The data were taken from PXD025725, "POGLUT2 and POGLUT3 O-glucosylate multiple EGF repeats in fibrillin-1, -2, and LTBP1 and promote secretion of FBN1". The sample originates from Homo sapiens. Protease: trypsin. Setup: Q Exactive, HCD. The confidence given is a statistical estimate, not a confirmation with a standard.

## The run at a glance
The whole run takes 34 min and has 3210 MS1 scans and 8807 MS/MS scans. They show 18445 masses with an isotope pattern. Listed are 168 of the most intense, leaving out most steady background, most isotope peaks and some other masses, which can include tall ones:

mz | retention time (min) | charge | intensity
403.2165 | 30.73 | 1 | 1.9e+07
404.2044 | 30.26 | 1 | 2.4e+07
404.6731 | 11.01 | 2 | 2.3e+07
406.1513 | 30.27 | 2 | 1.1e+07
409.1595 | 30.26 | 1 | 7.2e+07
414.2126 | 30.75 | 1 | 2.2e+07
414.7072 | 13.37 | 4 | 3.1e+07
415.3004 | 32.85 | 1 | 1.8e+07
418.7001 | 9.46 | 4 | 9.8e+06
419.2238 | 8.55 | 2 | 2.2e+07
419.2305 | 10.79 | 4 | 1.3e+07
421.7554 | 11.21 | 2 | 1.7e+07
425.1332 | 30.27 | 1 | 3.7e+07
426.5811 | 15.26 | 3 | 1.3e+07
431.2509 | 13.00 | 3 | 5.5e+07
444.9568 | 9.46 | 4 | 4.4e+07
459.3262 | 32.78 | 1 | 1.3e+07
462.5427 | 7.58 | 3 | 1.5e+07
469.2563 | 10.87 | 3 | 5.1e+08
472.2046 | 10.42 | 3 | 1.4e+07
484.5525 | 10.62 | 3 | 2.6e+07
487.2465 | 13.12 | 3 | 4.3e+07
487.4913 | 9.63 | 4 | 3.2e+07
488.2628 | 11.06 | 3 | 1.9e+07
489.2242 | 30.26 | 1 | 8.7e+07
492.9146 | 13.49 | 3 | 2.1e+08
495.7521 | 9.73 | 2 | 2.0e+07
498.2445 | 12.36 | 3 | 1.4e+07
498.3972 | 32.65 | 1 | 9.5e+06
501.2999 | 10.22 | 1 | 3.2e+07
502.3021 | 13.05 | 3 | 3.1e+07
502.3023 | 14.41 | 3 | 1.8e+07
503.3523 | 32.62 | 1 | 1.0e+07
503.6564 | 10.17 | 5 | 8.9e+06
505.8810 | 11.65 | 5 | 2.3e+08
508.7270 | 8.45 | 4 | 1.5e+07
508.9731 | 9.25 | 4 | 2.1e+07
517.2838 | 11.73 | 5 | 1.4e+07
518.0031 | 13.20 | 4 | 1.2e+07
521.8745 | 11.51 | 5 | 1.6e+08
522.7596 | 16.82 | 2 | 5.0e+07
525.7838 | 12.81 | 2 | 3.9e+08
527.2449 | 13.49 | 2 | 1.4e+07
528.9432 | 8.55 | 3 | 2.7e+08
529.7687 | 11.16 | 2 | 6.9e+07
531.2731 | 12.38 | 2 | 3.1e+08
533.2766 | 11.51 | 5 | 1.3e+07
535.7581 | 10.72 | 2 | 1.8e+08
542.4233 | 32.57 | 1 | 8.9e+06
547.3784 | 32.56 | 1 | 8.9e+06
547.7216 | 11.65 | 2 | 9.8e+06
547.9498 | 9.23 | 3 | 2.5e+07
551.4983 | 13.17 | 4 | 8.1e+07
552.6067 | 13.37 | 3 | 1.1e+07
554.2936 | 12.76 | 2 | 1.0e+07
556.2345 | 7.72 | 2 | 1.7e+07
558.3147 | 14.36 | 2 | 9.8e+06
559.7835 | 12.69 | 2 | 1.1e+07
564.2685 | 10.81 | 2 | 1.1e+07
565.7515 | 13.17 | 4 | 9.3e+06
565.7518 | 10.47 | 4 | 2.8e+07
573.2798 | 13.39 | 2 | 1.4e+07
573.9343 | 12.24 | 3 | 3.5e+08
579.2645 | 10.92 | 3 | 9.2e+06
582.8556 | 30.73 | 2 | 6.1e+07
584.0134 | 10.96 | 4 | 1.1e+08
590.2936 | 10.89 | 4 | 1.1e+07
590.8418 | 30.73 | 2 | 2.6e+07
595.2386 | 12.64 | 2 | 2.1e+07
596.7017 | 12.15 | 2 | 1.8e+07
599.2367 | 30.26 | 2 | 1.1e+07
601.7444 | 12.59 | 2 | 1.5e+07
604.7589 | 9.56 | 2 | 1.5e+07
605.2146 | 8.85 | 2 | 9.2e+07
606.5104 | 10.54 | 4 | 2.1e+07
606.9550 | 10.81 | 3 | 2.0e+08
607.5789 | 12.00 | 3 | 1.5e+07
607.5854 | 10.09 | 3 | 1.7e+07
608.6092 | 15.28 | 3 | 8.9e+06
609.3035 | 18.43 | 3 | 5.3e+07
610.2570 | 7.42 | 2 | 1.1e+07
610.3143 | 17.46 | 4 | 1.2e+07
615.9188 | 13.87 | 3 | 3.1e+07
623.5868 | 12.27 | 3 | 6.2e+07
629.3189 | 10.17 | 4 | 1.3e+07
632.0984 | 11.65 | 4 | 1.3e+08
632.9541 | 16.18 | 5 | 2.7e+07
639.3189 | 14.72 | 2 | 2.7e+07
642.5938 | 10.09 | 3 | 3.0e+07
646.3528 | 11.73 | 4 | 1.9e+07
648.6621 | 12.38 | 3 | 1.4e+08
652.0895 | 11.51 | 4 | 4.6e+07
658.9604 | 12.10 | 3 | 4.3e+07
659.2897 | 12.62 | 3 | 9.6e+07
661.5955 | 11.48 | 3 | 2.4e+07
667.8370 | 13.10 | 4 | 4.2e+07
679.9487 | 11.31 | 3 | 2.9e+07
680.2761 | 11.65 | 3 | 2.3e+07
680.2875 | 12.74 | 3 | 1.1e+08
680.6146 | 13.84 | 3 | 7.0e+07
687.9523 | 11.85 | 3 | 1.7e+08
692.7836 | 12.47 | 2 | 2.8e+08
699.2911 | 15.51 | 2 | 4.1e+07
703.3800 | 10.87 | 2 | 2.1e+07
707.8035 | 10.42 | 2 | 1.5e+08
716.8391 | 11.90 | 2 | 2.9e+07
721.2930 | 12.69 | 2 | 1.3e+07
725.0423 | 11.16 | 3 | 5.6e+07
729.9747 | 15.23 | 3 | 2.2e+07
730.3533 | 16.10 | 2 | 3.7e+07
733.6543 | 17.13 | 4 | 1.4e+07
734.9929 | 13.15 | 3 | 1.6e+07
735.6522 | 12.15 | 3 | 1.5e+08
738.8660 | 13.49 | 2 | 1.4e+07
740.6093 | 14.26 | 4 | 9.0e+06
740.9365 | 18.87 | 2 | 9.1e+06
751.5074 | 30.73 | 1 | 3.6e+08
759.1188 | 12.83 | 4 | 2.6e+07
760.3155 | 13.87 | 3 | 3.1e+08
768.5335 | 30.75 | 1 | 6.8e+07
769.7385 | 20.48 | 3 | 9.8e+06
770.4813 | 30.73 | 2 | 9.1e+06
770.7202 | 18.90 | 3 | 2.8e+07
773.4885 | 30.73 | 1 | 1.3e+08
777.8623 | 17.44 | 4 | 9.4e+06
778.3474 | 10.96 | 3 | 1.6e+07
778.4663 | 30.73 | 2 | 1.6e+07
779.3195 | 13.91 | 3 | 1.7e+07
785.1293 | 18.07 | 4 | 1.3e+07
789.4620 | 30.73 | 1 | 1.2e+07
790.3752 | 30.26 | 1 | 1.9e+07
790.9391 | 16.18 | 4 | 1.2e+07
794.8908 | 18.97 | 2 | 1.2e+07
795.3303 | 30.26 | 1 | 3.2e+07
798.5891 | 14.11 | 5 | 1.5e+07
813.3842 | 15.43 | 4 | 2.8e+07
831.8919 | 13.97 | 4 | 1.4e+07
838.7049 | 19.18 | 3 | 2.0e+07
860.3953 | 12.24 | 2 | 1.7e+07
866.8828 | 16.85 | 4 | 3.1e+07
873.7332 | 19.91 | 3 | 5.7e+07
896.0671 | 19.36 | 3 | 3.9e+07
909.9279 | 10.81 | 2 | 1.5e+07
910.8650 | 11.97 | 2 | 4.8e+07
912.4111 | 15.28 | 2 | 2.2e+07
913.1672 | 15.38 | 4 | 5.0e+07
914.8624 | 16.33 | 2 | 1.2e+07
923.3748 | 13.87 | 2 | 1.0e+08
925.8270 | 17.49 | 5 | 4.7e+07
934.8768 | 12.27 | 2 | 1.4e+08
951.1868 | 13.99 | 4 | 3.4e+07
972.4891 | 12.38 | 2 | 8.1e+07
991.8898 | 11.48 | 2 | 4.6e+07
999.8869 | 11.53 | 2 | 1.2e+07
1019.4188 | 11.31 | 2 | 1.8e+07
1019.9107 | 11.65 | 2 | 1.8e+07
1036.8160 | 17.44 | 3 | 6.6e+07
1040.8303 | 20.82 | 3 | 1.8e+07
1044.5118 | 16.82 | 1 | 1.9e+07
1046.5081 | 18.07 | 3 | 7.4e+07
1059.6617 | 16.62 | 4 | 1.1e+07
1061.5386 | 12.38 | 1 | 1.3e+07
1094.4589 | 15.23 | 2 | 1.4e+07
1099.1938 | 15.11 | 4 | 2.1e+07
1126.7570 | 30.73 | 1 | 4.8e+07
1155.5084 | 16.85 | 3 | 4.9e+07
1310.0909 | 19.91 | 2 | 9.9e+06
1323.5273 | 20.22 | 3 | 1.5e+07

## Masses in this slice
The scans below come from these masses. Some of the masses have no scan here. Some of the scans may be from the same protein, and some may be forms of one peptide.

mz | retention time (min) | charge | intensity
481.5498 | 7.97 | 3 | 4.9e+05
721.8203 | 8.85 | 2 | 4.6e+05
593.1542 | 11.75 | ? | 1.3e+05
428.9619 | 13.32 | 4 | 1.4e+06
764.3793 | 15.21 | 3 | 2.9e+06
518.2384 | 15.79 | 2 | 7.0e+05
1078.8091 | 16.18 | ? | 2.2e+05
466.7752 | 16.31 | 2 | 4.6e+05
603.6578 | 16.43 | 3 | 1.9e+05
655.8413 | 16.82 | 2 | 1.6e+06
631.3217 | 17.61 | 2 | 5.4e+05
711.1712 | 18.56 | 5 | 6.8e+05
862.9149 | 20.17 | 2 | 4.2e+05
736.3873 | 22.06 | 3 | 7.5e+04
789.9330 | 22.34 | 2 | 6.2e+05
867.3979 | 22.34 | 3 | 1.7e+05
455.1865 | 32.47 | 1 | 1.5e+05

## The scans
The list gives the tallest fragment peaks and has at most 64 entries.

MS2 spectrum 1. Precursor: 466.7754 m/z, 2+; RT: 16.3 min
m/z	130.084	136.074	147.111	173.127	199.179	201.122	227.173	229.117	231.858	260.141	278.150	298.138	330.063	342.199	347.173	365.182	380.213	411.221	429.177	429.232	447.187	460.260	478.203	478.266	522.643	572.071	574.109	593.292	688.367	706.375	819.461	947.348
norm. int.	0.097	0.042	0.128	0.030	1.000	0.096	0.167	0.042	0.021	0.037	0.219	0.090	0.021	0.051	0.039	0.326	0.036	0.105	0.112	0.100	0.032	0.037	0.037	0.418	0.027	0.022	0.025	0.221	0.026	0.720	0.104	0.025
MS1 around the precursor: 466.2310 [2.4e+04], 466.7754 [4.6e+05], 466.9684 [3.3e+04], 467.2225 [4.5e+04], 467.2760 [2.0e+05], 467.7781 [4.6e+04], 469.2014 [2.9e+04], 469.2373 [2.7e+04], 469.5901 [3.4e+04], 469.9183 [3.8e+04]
Potential peptides: {"LILDLSMK": 0.99}
Annotation:
mz,ion
199.179,a2+
706.375,y6+
478.266,y4+
365.182,y3+
593.292,y5+
278.150,y2+
227.173,b2+
147.111,y1+
819.461,y7+
429.232,int. LDLS
130.084,y1-NH3+
201.122,int. LS
342.199,int. ILD
229.117,int. LD
347.173,y3-H2O+
460.260,y4-H2O+
260.141,y2-H2O+
447.187,int. DLSM
173.127,int. LS-CO
688.367,y6-H2O+

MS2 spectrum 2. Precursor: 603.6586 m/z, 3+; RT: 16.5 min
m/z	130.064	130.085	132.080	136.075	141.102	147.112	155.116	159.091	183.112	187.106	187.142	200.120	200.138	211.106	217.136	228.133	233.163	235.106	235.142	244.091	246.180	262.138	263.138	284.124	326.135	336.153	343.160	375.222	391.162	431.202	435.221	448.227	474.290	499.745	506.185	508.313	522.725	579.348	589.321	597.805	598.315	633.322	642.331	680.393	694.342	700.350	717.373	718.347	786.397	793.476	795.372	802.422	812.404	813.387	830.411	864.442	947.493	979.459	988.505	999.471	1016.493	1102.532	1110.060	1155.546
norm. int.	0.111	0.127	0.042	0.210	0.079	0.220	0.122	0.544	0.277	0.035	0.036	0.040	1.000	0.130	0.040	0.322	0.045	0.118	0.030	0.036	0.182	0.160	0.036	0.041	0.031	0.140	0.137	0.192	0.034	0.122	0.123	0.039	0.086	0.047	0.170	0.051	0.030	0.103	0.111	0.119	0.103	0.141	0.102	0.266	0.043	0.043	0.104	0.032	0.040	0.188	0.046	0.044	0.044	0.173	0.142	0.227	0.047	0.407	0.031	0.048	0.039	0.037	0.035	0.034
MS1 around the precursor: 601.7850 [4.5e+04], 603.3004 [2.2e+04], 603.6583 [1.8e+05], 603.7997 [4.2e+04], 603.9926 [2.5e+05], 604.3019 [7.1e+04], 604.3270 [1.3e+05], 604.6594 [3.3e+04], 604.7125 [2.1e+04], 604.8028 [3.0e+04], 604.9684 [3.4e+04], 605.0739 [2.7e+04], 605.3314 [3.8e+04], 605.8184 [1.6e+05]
Potential peptides: {"QYRPPSTWLTAYVVK": 0.99}
Annotation:
mz,ion
159.091,imm. W
680.393,y6+
147.112,y1+
136.075,imm. Y
793.476,y7+
246.180,y2+
813.387,b7-NH3+
830.411,b7+
336.153,int. TAY
130.085,y1-NH3+
435.221,int. TAYV
431.202,b3-NH3+
579.348,y5+
642.331,b5+
508.313,y4+
999.471,b8-NH3+
499.745,b8-H2O++
812.404,b7-H2O+
448.227,b3+
1016.493,b8+

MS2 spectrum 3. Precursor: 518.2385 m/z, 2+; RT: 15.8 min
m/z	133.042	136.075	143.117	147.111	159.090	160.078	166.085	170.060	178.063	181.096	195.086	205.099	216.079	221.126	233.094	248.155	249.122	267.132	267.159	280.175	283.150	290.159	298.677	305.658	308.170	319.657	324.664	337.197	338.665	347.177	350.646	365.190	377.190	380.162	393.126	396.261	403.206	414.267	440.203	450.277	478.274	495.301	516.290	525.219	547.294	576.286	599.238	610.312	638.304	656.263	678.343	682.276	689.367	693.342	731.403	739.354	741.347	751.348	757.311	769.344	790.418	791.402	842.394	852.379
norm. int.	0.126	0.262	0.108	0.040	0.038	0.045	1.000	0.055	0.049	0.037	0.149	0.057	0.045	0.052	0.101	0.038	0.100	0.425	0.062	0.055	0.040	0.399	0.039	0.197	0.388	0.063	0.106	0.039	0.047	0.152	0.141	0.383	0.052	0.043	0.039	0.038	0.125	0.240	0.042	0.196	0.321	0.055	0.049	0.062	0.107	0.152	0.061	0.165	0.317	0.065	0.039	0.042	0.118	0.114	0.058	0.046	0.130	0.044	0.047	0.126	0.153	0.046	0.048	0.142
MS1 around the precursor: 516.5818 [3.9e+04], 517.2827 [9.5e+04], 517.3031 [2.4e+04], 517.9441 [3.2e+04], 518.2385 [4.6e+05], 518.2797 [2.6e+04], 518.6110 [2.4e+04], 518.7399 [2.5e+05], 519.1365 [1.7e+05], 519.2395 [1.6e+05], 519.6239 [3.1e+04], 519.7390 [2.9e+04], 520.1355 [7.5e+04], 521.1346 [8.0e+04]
Potential peptides: {"GLHGIC(cam)MTF": 0.98}
Annotation:
mz,ion
166.085,y1+
267.132,y2+
290.159,b3-H2O+
308.170,b3+
365.190,b4+
478.274,b5+
638.304,b6+
450.277,a5+
610.312,a6+
347.177,b4-H2O+
195.086,int. HG
852.379,b8-H2O+
741.347,a7+
769.344,b7+
133.042,imm. C(cam)
143.117,a2+
233.094,int. MT
249.122,y2-H2O+
319.657,b6++
205.099,int. MT-CO
280.175,a3+
380.162,y3-H2O+
393.126,int. C(cam)MT
337.197,a4+

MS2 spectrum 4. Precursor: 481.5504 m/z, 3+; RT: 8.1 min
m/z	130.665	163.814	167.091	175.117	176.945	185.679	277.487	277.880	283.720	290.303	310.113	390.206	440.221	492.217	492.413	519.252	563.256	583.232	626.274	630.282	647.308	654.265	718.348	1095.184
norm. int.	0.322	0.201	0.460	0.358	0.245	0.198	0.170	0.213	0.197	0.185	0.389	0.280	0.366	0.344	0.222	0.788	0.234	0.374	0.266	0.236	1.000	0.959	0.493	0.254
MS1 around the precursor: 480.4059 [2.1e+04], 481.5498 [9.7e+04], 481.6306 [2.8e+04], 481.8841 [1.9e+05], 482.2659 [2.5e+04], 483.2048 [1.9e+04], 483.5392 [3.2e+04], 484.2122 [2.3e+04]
Potential peptides: {"(cam)-HDLC(cam)AAAQENTR": 0.50, "H(cam)DLC(cam)AAAQENTR": 0.20, "other": 0.30}
Positional isomers that this scan does not fully resolve.
Annotation under the best match:
mz,ion
647.308,y5+
654.265,b5+
519.252,y4+
718.348,y6+
167.091,a1+
310.113,b2+
583.232,b4+
175.117,y1+
390.206,y3+
626.274,a5+
630.282,y5-NH3+

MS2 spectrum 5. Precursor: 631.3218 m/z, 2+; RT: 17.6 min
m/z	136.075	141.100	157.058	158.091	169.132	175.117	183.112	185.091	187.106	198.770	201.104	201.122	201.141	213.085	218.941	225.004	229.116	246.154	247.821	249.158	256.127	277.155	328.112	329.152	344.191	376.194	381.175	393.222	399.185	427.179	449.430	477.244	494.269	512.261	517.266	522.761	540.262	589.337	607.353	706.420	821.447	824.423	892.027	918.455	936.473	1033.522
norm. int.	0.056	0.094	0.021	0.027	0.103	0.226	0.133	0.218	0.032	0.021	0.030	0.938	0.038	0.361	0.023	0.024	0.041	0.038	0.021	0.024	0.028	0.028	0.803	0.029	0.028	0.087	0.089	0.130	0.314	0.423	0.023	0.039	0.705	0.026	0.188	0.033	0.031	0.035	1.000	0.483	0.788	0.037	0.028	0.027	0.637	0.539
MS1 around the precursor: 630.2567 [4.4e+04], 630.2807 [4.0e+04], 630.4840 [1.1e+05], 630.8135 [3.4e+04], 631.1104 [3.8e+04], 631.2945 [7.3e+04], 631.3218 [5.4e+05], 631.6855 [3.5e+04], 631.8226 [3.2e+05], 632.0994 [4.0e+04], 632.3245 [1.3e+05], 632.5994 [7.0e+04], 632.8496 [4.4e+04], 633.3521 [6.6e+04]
Potential peptides: {"DLPDDVITFAR": 0.99}
Annotation:
mz,ion
607.353,y5+
201.122,a2+
328.112,int. PDD
821.447,y7+
494.269,y4+
936.473,y8+
1033.522,y9+
706.420,y6+
427.179,int. PDDV
213.085,int. PD
175.117,y1+
185.091,int. PD-CO
517.266,y9++
393.222,y3+
376.194,y3-NH3+
229.116,b2+
477.244,y4-NH3+
246.154,y2+
589.337,y5-H2O+
540.262,int. PDDVI
918.455,y8-H2O+
158.091,y1-NH3+

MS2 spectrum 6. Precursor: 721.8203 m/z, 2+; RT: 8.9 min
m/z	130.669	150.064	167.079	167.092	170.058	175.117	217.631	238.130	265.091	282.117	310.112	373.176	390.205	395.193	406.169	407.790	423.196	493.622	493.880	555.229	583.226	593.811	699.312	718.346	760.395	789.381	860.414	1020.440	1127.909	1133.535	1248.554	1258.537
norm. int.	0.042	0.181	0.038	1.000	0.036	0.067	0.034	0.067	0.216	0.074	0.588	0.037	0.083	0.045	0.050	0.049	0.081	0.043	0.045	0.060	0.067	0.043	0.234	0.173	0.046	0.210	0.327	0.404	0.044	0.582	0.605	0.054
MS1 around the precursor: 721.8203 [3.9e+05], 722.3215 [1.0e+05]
Potential peptides: {"(cam)-HDLC(cam)AAAQENTR": 0.70, "H(cam)DLC(cam)AAAQENTR": 0.20}
Positional isomers that this scan does not fully resolve.
Annotation under the best match:
mz,ion
167.092,a1+
1248.554,y11+
310.112,b2+
1133.535,y10+
1020.440,y9+
860.414,y8+
789.381,y7+
718.346,y6+
390.205,y3+
423.196,b3+
282.117,a2+
175.117,y1+
583.226,b4+
555.229,a4+
395.193,y7++
373.176,y3-NH3+

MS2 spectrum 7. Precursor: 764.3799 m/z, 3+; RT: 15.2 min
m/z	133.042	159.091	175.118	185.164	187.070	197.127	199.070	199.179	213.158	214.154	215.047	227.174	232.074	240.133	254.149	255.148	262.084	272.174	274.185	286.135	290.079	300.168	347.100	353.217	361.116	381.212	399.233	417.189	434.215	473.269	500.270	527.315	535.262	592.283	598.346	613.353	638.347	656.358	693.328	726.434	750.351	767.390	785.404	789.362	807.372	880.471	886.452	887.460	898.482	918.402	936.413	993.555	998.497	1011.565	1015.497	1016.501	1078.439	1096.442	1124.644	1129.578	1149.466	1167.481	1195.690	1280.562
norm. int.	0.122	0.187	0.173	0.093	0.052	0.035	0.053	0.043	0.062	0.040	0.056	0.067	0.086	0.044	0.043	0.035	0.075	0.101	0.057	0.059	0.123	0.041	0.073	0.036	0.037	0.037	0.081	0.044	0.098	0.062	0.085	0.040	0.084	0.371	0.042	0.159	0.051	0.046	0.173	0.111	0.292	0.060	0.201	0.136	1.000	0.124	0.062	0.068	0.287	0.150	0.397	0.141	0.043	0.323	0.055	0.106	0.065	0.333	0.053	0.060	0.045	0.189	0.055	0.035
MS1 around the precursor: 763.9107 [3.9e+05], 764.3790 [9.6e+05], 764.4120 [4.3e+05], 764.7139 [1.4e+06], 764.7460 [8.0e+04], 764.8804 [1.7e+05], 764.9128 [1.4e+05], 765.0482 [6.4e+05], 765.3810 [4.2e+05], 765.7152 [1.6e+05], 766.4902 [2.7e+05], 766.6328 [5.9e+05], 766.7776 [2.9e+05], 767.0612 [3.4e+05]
Potential peptides: {"EGVLKEEILLAC(cam)EGGTGTC(cam)VR": 0.99}
Annotation:
mz,ion
807.372,y8+
936.413,y9+
592.283,y5+
1096.442,y10+
1011.565,b9+
750.351,y7+
898.482,b8+
785.404,b7+
1167.481,y11+
175.118,y1+
693.328,y6+
918.402,y9-H2O+
993.555,b9-H2O+
789.362,y8-H2O+
880.471,b8-H2O+
290.079,int. C(cam)E
133.042,imm. C(cam)
434.215,y3+
185.164,int. VL-CO
232.074,int. AC(cam)
500.270,int. LKEE
535.262,y4+
262.084,int. TC(cam)
347.100,int. C(cam)EG
227.174,int. IL
1078.439,y10-H2O+
213.158,int. VL
767.390,b7-H2O+
286.135,b3+
274.185,y2+
1195.690,b11+
1124.644,b10+
187.070,b2+
638.347,b6-H2O+
656.358,b6+
1149.466,y11-H2O+
417.189,y3-NH3+
199.179,int. IL-CO
598.346,b11++
527.315,b5+
361.116,int. AC(cam)E
381.212,b4-H2O+
1280.562,y12+

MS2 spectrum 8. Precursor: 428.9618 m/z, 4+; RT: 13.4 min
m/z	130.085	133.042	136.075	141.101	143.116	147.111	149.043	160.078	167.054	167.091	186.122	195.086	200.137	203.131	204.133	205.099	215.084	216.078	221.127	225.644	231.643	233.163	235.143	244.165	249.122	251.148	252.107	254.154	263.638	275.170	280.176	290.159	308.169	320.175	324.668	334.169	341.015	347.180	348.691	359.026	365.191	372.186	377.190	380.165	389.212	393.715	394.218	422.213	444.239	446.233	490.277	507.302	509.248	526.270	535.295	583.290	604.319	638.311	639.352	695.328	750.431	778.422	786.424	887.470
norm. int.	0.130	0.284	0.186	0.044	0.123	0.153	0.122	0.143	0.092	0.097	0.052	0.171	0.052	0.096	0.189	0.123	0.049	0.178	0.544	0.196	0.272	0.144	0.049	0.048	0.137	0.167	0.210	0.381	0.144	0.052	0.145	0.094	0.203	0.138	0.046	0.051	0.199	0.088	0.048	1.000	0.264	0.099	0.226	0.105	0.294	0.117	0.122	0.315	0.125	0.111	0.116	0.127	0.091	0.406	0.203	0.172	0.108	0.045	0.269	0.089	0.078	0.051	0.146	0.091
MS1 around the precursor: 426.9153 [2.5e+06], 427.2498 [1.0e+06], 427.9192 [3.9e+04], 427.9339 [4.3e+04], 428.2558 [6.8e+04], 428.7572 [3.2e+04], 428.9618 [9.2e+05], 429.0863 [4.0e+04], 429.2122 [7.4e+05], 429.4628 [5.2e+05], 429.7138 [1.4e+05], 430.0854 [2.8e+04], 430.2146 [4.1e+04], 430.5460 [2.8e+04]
Potential peptides: {"(cam)-GLHGIC(cam)MTFLHNAGK": 0.55, "GLH(cam)GIC(cam)MTFLHNAGK": 0.15, "other": 0.30}
Positional isomers that this scan does not fully resolve.
Annotation under the best match:
mz,ion
526.270,y5+
422.213,b4+
389.212,y4+
133.042,imm. C(cam)
639.352,y6+
365.191,b3+
308.169,int. LHG
535.295,b5+
204.133,y2+
147.111,y1+
786.424,y7+
263.638,y5++
130.085,y1-NH3+
507.302,a5+
444.239,y8++
394.218,a4+
393.715,y7++
380.165,int. HNAG
372.186,y4-NH3+
887.470,y8+
509.248,y5-NH3+
695.328,b6+
347.180,b3-H2O+
200.137,a2+
186.122,y2-H2O+
275.170,y3+

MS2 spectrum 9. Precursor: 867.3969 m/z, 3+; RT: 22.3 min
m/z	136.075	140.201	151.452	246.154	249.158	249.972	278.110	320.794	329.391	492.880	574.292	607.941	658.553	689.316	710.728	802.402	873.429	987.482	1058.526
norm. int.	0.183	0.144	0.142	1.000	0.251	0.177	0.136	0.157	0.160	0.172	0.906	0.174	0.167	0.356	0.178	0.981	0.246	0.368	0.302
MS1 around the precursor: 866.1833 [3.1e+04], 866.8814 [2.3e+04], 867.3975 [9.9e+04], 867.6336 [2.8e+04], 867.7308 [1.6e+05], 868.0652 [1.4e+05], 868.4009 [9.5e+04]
Potential peptides: {"IYDDDFFQNLDGVANALDNVDAR": 0.90}
Annotation:
mz,ion
246.154,y2+
802.402,y7+
574.292,y5+
987.482,y9+
689.316,y6+
1058.526,y10+
249.158,a2+
873.429,y8+
136.075,imm. Y

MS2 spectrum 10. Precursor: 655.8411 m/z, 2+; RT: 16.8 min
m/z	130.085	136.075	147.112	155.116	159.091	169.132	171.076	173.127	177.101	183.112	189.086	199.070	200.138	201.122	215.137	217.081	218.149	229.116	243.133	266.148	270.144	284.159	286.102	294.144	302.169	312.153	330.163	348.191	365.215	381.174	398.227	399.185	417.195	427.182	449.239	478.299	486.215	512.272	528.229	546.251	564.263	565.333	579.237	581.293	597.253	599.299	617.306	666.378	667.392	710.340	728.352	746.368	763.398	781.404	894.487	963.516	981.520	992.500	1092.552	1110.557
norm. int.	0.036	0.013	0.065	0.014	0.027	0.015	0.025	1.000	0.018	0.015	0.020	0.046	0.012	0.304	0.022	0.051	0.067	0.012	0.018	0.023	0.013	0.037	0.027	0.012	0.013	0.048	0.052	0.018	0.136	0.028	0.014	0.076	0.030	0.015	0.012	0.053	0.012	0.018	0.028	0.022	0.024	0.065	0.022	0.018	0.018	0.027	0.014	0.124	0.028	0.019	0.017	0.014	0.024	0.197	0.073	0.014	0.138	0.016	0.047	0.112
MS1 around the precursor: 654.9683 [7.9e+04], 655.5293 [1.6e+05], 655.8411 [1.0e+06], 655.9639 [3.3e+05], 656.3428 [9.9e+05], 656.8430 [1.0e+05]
Potential peptides: {"SLESLDTSLFAK": 0.99}
Annotation:
mz,ion
173.127,a2+
201.122,b2+
781.404,y7+
981.520,y9+
365.215,y3+
666.378,y6+
1110.557,y10+
399.185,b4-H2O+
894.487,y8+
218.149,y2+
565.333,y5+
147.112,y1+
478.299,y4+
330.163,b3+
217.081,int. ES
312.153,b3-H2O+
1092.552,y10-H2O+
199.070,int. ES-H2O
130.085,y1-NH3+
417.195,b4+
171.076,int. TS-H2O
763.398,y7-H2O+
215.137,int. LE-CO
189.086,int. TS
243.133,int. LE
348.191,y3-NH3+
512.272,b5-H2O+
183.112,b2-H2O+
963.516,y9-H2O+
302.169,a3+
200.138,y2-H2O+
449.239,int. TSLF
229.116,int. LD

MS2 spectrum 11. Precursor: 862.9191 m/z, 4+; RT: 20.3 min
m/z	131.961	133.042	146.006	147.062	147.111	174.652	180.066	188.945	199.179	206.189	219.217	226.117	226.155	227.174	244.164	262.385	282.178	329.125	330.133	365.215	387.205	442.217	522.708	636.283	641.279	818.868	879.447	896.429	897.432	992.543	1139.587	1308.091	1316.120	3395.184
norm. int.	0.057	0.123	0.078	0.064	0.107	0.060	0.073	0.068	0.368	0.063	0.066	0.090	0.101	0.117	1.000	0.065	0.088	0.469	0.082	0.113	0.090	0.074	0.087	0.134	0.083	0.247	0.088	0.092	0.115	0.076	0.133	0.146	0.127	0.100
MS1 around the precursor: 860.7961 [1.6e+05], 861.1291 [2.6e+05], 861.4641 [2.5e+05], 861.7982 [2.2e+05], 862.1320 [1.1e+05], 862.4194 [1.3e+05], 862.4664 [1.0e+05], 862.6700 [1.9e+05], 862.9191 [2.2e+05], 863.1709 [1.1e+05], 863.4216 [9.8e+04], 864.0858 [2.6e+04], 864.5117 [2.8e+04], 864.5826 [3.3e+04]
Potential peptides: {"LIC(cam)SVPGPNGIDTHFDELQDVFLMNFKDPK picked at isotope +2": 0.30, "LIC(cam)SVPGPN(deam)GIDTHFDELQDVFLMNFKDPK picked at isotope +1": 0.25, "other": 0.45}
Deamidation and a 13C precursor both add about 1 Da.
Annotation under the best match:
mz,ion
244.164,y2+
199.179,a2+
1139.587,y9+
133.042,imm. C(cam)
227.174,b2+
147.111,y1+
226.155,y2-H2O+
387.205,b3+
879.447,y7+

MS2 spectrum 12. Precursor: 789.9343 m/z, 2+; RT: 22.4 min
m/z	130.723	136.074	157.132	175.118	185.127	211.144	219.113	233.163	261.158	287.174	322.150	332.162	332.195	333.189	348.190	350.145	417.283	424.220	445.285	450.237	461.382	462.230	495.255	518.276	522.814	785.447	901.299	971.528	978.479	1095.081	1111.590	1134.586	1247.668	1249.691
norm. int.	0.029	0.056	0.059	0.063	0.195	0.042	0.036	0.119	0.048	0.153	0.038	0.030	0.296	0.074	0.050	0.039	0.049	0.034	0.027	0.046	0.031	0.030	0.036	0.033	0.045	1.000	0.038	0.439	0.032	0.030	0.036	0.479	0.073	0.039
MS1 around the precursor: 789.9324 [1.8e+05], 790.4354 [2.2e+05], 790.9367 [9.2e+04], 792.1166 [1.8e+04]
Potential peptides: unassigned

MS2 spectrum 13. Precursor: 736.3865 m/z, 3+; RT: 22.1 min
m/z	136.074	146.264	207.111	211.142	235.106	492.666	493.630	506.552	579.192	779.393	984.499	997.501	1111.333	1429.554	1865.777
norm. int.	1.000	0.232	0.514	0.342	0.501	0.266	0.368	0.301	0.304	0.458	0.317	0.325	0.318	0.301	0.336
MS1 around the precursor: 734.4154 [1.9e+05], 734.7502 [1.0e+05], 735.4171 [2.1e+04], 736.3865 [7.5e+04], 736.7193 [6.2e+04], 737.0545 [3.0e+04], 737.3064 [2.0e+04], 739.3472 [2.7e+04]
Potential peptides: {"YAFPLAHSLPLFAFLNEEK": 0.60, "other": 0.40}
Annotation:
mz,ion
136.074,imm. Y
207.111,a2+
235.106,b2+
779.393,y6+
997.501,y8+

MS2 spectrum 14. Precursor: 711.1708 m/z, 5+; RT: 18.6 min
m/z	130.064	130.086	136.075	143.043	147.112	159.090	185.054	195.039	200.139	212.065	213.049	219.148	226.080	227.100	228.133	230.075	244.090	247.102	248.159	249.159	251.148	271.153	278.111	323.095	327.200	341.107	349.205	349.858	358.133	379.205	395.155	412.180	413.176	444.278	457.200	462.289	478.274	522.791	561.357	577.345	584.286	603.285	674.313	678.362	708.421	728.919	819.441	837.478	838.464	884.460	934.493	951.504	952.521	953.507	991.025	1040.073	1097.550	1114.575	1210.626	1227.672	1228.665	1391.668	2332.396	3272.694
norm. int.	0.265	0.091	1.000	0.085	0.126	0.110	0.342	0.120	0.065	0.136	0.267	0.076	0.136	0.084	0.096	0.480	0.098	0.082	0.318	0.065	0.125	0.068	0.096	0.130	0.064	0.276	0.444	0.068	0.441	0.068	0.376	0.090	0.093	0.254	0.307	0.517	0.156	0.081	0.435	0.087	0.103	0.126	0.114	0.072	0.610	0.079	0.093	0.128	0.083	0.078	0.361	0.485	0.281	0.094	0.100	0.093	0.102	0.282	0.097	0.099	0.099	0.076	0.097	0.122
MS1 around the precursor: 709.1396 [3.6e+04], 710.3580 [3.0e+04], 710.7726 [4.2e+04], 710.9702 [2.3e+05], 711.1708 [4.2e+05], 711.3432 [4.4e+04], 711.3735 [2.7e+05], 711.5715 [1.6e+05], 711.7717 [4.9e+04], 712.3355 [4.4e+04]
Potential peptides: none found

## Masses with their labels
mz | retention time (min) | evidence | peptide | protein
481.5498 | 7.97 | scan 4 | (cam)-HDLC(cam)AAAQENTR (only a guess) | STC2, if the peptide is right
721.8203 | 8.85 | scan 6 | (cam)-HDLC(cam)AAAQENTR (site uncertain) | STC2
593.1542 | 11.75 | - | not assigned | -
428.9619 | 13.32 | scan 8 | (cam)-GLHGIC(cam)MTFLHNAGK (uncertain) | STC2, if the peptide is right
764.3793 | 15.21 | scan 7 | EGVLKEEILLAC(cam)EGGTGTC(cam)VR | ADISSP
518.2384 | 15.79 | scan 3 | GLHGIC(cam)MTF | STC2
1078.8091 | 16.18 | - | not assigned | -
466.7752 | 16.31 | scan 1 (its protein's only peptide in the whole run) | LILDLSMK | SMS (rests on one peptide)
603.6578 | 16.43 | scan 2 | QYRPPSTWLTAYVVK | C3 of Bos taurus, a contaminant
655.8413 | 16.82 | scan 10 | SLESLDTSLFAK | SF3A3
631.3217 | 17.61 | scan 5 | DLPDDVITFAR | SEMA3A
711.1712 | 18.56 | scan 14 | not assigned | -
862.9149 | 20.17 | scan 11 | LIC(cam)SVPGPNGIDTHFDELQDVFLMNFKDPK picked at isotope +2 (only a guess) | SEMA3A, if the peptide is right
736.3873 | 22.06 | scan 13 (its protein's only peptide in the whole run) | YAFPLAHSLPLFAFLNEEK (uncertain) | MTM1, if the peptide is right (rests on one peptide)
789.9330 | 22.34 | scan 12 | not assigned | -
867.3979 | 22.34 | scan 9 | IYDDDFFQNLDGVANALDNVDAR | UBA1
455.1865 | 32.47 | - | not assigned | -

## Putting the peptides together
- Scans 3 and 6: 2 peptides of Stanniocalcin-2 (STC2, O76061). These scans cover residues 80-88 and 143-154 of its 302 residues. Scans 4 and 8 may belong here too.